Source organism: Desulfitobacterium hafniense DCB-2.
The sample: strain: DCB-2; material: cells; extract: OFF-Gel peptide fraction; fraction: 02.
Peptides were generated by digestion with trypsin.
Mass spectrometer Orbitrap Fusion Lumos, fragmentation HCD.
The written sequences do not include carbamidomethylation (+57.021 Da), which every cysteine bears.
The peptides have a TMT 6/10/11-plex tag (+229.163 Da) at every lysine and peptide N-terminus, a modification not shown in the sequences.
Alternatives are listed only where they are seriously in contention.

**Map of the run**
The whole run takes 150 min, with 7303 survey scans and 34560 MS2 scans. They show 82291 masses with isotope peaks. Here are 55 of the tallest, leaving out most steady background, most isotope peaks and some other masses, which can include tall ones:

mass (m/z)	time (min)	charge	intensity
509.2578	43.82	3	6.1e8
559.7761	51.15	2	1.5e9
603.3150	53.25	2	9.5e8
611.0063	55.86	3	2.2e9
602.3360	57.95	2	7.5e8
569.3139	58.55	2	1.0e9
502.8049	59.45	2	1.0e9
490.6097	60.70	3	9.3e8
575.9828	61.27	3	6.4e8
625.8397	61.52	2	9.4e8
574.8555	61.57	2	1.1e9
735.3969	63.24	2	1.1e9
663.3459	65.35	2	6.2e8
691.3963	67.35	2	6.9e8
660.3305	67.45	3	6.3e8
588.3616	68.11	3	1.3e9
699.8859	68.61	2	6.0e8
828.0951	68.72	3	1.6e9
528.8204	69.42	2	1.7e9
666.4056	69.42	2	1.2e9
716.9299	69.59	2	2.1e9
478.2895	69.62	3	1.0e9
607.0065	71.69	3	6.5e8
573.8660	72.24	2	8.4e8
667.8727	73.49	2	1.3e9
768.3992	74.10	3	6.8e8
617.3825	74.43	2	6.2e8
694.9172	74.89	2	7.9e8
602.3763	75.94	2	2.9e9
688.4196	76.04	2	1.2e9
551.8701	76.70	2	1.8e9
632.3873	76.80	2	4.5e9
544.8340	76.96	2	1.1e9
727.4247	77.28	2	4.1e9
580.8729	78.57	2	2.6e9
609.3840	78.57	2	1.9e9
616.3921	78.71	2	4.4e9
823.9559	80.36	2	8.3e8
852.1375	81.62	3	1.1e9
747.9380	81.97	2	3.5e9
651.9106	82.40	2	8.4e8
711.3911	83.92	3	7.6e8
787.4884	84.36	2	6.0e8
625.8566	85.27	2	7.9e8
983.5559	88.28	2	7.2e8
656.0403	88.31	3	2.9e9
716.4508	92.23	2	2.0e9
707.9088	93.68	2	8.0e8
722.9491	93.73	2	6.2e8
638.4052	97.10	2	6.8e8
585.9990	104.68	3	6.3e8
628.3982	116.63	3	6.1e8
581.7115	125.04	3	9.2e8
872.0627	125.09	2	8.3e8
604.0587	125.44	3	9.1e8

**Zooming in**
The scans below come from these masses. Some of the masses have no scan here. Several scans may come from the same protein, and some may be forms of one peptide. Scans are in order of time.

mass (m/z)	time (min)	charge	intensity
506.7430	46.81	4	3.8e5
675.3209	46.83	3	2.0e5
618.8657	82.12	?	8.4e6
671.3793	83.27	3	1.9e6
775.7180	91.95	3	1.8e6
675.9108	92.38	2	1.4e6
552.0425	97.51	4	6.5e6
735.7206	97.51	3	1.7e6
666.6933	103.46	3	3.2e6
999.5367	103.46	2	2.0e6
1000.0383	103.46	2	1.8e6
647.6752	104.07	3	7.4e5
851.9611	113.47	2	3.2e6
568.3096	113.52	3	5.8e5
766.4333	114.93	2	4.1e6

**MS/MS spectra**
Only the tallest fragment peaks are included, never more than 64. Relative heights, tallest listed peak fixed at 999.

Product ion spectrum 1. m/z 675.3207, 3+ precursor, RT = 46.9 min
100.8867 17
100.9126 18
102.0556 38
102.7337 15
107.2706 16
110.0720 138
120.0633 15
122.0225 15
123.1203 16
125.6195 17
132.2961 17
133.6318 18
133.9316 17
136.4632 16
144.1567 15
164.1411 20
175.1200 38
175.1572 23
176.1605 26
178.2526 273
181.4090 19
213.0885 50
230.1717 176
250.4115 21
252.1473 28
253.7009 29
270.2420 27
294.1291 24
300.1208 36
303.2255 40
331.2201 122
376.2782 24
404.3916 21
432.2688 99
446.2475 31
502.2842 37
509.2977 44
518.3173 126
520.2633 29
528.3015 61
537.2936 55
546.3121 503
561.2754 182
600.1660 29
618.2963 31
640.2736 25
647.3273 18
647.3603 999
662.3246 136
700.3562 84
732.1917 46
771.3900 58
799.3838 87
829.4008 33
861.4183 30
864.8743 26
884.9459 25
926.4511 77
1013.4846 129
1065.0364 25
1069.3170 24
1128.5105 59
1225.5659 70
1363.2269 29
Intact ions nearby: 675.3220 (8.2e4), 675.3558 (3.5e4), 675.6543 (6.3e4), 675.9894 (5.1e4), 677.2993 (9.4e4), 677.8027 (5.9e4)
Annotated peaks:
- immonium E, 102.06
- immonium H, 110.07
- y1, 175.12
- intact tag, 230.17
- internal PDS, 300.12
- a1, 303.23
- b1, 331.22
- b2, 446.25
- y4-NH3, 520.26
- y4, 537.29
- b3, 561.28
- b4, 662.32
- y5, 700.36
- a5, 771.39
- b5, 799.38
- y6, 829.40
- y7, 926.45
- y8, 1013.48
- y9, 1128.51
- y10, 1225.57
Match: TDDTHPDSPEYPQHR - 0.99

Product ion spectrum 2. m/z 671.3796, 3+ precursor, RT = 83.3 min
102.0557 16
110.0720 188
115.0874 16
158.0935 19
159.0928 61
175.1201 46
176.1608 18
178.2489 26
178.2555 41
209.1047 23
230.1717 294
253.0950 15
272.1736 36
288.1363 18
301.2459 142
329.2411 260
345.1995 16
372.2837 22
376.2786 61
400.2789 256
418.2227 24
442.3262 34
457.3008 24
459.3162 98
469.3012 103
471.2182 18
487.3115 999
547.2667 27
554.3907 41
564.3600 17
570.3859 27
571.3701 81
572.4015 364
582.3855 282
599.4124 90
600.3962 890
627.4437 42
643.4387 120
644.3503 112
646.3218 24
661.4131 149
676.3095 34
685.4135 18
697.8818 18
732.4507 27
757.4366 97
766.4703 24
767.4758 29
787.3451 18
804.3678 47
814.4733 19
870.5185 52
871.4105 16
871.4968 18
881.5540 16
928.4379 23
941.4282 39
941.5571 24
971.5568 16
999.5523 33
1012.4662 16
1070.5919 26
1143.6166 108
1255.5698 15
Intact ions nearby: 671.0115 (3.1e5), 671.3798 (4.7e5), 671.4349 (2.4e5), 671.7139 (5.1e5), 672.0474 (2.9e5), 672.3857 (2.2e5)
Annotated peaks:
- immonium E, 102.06
- immonium H, 110.07
- intact tag, 230.17
- y1, 376.28
- y2-H2O, 459.32
- y3, 564.36
- b4, 644.35
- y4, 661.41
- y5, 732.45
- b5, 757.44
- b6, 870.52
- b7, 941.56
- b9, 1143.62
Match: GELDILASDHAPSTK - 0.98

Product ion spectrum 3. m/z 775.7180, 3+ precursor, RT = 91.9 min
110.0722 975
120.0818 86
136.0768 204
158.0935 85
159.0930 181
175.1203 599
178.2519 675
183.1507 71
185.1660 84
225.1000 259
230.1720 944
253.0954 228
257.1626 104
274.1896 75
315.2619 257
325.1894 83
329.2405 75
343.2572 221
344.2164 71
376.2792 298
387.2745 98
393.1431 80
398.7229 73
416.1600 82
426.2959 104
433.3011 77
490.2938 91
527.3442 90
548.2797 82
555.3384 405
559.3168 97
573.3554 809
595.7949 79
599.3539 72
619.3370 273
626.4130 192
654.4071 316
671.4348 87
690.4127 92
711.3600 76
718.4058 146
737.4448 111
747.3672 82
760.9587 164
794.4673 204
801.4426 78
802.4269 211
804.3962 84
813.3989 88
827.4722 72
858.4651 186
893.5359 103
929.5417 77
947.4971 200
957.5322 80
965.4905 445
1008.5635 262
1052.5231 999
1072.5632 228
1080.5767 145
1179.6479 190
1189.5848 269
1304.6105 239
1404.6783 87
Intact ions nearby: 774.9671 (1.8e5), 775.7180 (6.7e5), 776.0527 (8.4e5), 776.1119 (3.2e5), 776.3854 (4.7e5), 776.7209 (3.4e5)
Annotated peaks:
- immonium H, 110.07
- immonium Y, 136.08
- y1-NH3, 158.09
- immonium W, 159.09
- y1, 175.12
- internal HS, 225.10
- intact tag, 230.17
- internal DH, 253.10
- y2-NH3, 257.16
- y2, 274.19
- a1, 315.26
- b1, 343.26
- y3, 387.27
- internal YND, 393.14
- internal NDW, 416.16
- b2-CH4SO, 426.30
- b2, 490.29
- b3-CH4SO, 555.34
- y4, 573.36
- b3, 619.34
- b4-CH4SO, 654.41
- a4, 690.41
- b4, 718.41
- b5-CH4SO, 801.44
- y6, 802.43
- b6-CH4SO, 858.47
- b7-CH4SO, 957.53
- y7, 965.49
- y8, 1052.52
- b8-CH4SO, 1072.56
- y9, 1189.58
- y10, 1304.61
Match: LM(ox)EVM(ox)GVDHSYNDWLVR - 0.99

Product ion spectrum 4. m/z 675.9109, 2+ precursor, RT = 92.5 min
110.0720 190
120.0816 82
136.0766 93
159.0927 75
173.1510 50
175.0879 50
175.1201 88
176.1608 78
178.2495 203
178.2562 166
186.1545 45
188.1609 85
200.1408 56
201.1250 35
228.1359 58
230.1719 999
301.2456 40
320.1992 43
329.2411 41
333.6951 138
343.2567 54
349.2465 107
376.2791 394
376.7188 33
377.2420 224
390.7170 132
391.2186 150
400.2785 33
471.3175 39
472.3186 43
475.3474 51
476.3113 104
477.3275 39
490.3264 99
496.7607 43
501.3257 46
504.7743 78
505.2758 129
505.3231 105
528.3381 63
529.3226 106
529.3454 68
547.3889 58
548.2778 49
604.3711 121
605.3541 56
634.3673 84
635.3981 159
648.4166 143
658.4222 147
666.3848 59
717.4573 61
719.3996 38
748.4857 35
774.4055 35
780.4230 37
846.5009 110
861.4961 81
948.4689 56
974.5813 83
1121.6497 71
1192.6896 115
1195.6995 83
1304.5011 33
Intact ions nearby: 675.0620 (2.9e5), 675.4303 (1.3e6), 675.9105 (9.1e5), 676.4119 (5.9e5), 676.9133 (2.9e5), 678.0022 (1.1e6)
Annotated peaks:
- immonium F, 120.08
- intact tag, 230.17
- a1, 349.25
- y1, 376.28
- b1, 377.24
- b2-H2O, 472.32
- b2, 490.33
- y2, 505.32
- b3, 604.37
- y3, 634.37
- b4, 717.46
- b5, 846.50
- y5, 861.50
- y6, 974.58
Match: FLNIEEK - 0.99

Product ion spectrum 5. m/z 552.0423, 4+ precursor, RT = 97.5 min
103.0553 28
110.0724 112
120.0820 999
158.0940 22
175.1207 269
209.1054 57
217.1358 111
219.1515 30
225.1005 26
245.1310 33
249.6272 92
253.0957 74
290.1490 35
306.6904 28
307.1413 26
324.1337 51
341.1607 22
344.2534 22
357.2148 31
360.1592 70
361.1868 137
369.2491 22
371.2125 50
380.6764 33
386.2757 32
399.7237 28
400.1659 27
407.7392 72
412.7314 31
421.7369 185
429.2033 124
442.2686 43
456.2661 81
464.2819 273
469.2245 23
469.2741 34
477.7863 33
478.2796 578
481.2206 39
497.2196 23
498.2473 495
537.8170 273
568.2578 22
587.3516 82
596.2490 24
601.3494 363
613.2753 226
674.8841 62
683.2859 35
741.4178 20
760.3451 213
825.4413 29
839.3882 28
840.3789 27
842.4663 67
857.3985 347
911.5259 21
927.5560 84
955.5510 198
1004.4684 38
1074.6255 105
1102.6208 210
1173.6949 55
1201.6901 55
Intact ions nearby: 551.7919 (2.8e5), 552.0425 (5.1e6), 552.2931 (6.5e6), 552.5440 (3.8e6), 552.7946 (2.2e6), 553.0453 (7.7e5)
Annotated peaks:
- immonium H, 110.07
- immonium F, 120.08
- y1-NH3, 158.09
- y1, 175.12
- internal HA, 209.11
- internal FP-CO, 217.14
- internal DH-CO, 225.10
- internal FP, 245.13
- y4++, 249.63
- internal DH, 253.10
- y2, 290.15
- b3++, 306.69
- y5++, 307.14
- internal DHA, 324.13
- internal PFD, 360.16
- y3, 361.19
- b4++, 371.21
- y6++, 380.68
- b1, 386.28
- internal FDH, 400.17
- b5-H2O++, 412.73
- b5++, 421.74
- y7++, 429.20
- b6-H2O++, 469.27
- b6++, 478.28
- y4-NH3, 481.22
- internal PFDH, 497.22
- y4, 498.25
- internal PFDHA, 568.26
- y5-NH3, 596.25
- b8++, 601.35
- y5, 613.28
- b9++, 674.88
- internal PFDHAD, 683.29
- b4, 741.42
- y6, 760.35
- b5-NH3, 825.44
- y7-H2O, 839.39
- y7-NH3, 840.38
- b5, 842.47
- y7, 857.40
- a6, 927.56
- b6, 955.55
- y8, 1004.47
- a7, 1074.63
- b7, 1102.62
- a8, 1173.69
- b8, 1201.69
Match: RPEETLFVFPFDHADR - 0.99

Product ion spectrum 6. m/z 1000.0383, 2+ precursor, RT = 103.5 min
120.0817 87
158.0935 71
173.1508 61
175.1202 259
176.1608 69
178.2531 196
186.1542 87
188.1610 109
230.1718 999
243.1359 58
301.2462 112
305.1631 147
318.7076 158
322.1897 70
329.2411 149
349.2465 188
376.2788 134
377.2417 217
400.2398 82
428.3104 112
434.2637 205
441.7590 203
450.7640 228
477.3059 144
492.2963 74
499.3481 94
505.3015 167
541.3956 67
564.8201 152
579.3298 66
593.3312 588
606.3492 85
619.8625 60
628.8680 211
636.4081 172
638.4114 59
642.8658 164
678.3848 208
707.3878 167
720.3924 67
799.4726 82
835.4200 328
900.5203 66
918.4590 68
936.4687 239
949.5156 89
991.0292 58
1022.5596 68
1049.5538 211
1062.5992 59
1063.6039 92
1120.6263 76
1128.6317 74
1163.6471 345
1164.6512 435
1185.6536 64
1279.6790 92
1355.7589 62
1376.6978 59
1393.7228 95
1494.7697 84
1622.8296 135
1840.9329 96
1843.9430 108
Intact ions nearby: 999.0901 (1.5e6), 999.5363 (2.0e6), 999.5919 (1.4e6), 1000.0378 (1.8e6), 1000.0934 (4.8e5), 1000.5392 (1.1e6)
Annotated peaks:
- immonium F, 120.08
- y1-NH3, 158.09
- y1, 175.12
- intact tag, 230.17
- y2-NH3, 305.16
- y2, 322.19
- a1, 349.25
- b1, 377.24
- b2, 434.26
- a3, 477.31
- y4, 492.30
- b3, 505.30
- y5, 579.33
- b4, 606.35
- y6, 707.39
- b5, 720.39
- b6, 835.42
- b7-H2O, 918.46
- b7, 936.47
- y8, 949.52
- precursor-NH3++, 991.03
- b8, 1049.55
- y9, 1062.60
- y9 M+1, 1063.60
- y10, 1163.65
- y10 M+1, 1164.65
Match: FGATNDTIIEQSGIFR via the M+1 peak - 0.99

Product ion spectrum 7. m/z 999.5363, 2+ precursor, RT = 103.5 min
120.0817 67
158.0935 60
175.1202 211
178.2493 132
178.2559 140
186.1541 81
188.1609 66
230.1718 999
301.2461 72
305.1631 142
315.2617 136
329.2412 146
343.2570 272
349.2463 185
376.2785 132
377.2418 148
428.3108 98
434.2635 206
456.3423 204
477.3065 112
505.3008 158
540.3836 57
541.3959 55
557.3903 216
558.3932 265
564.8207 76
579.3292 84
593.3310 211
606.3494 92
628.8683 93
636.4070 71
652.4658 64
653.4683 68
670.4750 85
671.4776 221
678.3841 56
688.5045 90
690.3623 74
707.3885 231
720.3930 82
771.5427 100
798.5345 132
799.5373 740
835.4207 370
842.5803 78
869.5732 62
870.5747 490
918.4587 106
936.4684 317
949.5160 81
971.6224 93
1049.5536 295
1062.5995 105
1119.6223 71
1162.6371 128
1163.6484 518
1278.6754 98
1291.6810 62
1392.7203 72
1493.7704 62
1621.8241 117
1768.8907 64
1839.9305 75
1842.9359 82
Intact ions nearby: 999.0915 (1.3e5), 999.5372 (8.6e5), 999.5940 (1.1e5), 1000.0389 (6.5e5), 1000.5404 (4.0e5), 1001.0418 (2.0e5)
Annotated peaks:
- immonium F, 120.08
- y1-NH3, 158.09
- y1, 175.12
- intact tag, 230.17
- y2-NH3, 305.16
- a1, 349.25
- b1, 377.24
- b2, 434.26
- a3, 477.31
- b3, 505.30
- y5, 579.33
- b4, 606.35
- y6-NH3, 690.36
- y6, 707.39
- b5, 720.39
- b6, 835.42
- b7-H2O, 918.46
- b7, 936.47
- y8, 949.52
- b8, 1049.55
- y9, 1062.60
- b9, 1162.64
- y10, 1163.65
- y11, 1278.68
- b10, 1291.68
- y12, 1392.72
- y13, 1493.77
- y15, 1621.82
Match: FGATNDTIIEQSGIFR - 0.99

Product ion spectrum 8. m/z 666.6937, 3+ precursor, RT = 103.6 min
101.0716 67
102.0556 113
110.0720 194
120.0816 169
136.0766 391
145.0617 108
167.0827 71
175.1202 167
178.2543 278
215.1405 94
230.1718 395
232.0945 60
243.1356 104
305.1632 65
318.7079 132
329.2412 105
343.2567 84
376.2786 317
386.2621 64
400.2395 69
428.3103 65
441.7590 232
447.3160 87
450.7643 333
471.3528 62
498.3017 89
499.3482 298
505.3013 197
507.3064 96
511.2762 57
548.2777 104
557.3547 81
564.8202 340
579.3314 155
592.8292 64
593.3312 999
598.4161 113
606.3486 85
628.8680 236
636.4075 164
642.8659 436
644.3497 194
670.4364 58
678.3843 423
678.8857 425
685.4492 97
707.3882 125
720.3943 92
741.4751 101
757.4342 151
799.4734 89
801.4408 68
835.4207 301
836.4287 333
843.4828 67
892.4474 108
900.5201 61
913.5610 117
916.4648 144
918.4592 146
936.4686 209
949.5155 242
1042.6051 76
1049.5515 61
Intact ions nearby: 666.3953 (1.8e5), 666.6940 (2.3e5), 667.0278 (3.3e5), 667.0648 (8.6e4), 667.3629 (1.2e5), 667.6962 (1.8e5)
Same neutral mass as scan 7, in a different charge state and at about the same time. Recurring here: scan 7's b5, b6, b7, b8, y1, y5, y6 and y8.
Annotated peaks:
- immonium Q, 101.07
- immonium E, 102.06
- immonium F, 120.08
- y1, 175.12
- intact tag, 230.17
- y2-NH3, 305.16
- b3, 505.30
- y5, 579.33
- b4, 606.35
- y6, 707.39
- b5, 720.39
- b6, 835.42
- y7, 836.43
- b7-H2O, 918.46
- b7, 936.47
- y8, 949.52
- b8, 1049.55
Match: FGATNDTIIEQSGIFR - 0.99

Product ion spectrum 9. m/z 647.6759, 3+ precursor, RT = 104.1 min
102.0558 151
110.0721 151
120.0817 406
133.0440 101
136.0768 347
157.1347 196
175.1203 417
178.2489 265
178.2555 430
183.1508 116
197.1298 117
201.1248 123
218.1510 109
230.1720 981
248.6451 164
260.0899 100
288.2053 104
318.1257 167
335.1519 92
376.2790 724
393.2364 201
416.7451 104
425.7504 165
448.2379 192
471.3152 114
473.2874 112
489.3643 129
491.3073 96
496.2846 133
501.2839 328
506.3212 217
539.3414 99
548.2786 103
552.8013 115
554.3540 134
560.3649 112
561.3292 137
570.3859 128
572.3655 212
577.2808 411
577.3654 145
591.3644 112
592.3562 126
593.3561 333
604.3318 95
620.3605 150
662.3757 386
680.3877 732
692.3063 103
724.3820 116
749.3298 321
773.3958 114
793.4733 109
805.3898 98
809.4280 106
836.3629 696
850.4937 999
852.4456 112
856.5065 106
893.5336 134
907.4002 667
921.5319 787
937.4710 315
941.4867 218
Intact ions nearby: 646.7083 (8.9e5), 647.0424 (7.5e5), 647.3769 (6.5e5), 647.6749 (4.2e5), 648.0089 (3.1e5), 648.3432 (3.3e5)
Annotated peaks:
- immonium E, 102.06
- immonium C(cam), 133.04
- immonium Y, 136.08
- y1, 175.12
- internal LS, 201.12
- intact tag, 230.17
- internal SGD, 260.09
- y2-NH3, 318.13
- y2, 335.15
- b1, 393.24
- y3, 448.24
- b2, 506.32
- y4, 577.28
- b3, 593.36
- b4-H2O, 662.38
- b4, 680.39
- y5, 692.31
- y6, 749.33
- b5, 793.47
- y7, 836.36
- b6, 850.49
- a7, 893.53
- y8, 907.40
- b7, 921.53
Match: YLSSLGALASGDELCR - 0.99

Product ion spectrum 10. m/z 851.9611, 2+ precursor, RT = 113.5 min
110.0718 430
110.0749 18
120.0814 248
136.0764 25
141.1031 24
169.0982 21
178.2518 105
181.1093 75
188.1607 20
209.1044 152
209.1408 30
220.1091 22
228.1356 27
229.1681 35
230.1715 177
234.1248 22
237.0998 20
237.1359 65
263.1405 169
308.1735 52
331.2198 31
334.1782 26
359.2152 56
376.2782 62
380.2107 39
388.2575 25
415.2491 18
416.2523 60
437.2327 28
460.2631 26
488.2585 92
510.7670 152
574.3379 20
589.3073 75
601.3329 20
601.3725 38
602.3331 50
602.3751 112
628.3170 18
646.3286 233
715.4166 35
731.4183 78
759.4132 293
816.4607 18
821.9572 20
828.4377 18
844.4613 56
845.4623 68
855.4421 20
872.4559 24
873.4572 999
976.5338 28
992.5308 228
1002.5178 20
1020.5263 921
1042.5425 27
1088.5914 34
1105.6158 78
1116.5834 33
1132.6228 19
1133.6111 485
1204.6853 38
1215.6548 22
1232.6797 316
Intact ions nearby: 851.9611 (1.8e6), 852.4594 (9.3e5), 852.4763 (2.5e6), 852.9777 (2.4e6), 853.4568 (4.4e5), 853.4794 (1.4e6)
Annotated peaks:
- immonium H, 110.07
- immonium F, 120.08
- internal AP-CO, 141.10
- internal AP, 169.10
- internal HA-CO, 181.11
- internal HA, 209.10
- internal VH-CO, 209.14
- internal LN, 228.14
- intact tag, 230.17
- internal VH, 237.14
- y2, 263.14
- internal VHA, 308.17
- a1, 331.22
- y3, 334.18
- b1, 359.22
- a2, 460.26
- b2, 488.26
- b3, 589.31
- b4-H2O, 628.32
- b4, 646.33
- a5, 731.42
- b5, 759.41
- a6, 845.46
- b6-H2O, 855.44
- b6, 873.46
- a7, 992.53
- b7-H2O, 1002.52
- b7, 1020.53
- a8, 1105.62
- b8-NH3, 1116.58
- b8, 1133.61
- a9, 1204.69
- y11, 1215.65
- b9, 1232.68
Match: EETGLNFIVHAPF - 0.99

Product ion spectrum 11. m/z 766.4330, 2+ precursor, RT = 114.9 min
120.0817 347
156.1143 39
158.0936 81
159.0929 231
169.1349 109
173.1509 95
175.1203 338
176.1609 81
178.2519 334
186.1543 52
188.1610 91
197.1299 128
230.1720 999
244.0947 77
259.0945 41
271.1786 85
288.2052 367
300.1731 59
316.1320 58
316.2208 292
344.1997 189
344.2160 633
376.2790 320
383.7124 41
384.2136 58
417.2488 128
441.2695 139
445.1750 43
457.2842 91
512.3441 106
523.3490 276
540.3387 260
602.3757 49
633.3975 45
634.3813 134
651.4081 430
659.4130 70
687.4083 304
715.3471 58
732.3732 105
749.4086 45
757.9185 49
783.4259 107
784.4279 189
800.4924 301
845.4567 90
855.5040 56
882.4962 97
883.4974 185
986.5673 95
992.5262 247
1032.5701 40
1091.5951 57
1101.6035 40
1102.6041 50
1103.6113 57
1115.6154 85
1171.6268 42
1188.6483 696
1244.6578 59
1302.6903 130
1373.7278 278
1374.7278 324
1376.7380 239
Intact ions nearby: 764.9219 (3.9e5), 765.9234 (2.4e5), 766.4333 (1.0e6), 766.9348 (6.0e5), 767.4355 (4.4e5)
Annotated peaks:
- immonium F, 120.08
- y1-NH3, 158.09
- immonium W, 159.09
- internal PV-CO, 169.13
- y1, 175.12
- internal PV, 197.13
- intact tag, 230.17
- internal EE, 259.09
- y2-NH3, 271.18
- y2, 288.21
- internal LW, 300.17
- internal WE, 316.13
- a1, 316.22
- internal PVF, 344.20
- b1, 344.22
- y3, 417.25
- b2, 441.27
- internal WEE, 445.18
- internal PVFL, 457.28
- a3, 512.34
- b3, 540.34
- a4, 659.41
- b4, 687.41
- y5-NH3, 715.35
- y5, 732.37
- precursor-NH3++, 757.92
- b5, 800.49
- y6, 845.46
- b6, 986.57
- y7, 992.53
- y8, 1091.60
- b7, 1115.62
- y9-NH3, 1171.63
- y9, 1188.65
- b8, 1244.66
Match: NPVFLWEELR - 0.99

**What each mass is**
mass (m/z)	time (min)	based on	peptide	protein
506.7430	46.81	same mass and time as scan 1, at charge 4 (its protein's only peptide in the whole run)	TDDTHPDSPEYPQHR	Molybdopterin oxidoreductase (B8FXT6) (rests on one peptide)
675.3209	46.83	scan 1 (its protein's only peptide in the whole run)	TDDTHPDSPEYPQHR	Molybdopterin oxidoreductase (B8FXT6) (rests on one peptide)
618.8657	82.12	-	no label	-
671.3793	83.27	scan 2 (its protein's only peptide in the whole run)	GELDILASDHAPSTK	Dihydroorotase, multifunctional complex type (B8FQF4) (rests on one peptide)
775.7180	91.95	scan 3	LM(ox)EVM(ox)GVDHSYNDWLVR	Superfamily I DNA/RNA helicase (B8FV53)
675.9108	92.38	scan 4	FLNIEEK	Superfamily I DNA/RNA helicase (B8FV53)
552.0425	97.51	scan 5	RPEETLFVFPFDHADR	Superfamily I DNA/RNA helicase (B8FV53)
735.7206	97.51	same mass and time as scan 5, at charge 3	RPEETLFVFPFDHADR	Superfamily I DNA/RNA helicase (B8FV53)
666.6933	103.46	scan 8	FGATNDTIIEQSGIFR	Superfamily I DNA/RNA helicase (B8FV53)
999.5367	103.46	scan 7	FGATNDTIIEQSGIFR	Superfamily I DNA/RNA helicase (B8FV53)
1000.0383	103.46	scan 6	FGATNDTIIEQSGIFR via the M+1 peak	Superfamily I DNA/RNA helicase (B8FV53)
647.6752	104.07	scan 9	YLSSLGALASGDELCR	Superfamily I DNA/RNA helicase (B8FV53)
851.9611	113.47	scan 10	EETGLNFIVHAPF	Superfamily I DNA/RNA helicase (B8FV53)
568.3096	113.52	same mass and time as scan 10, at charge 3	EETGLNFIVHAPF	Superfamily I DNA/RNA helicase (B8FV53)
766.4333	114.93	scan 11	NPVFLWEELR	Superfamily I DNA/RNA helicase (B8FV53)

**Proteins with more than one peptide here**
- Scans 3, 4, 5, 6, 7, 8, 9, 10 and 11: 7 peptides of Superfamily I DNA/RNA helicase (Dhaf_0634, B8FV53). These scans cover residues 161-176, 291-303, 822-828, 1089-1098, 1169-1201 and 1402-1417 of its 1584 residues.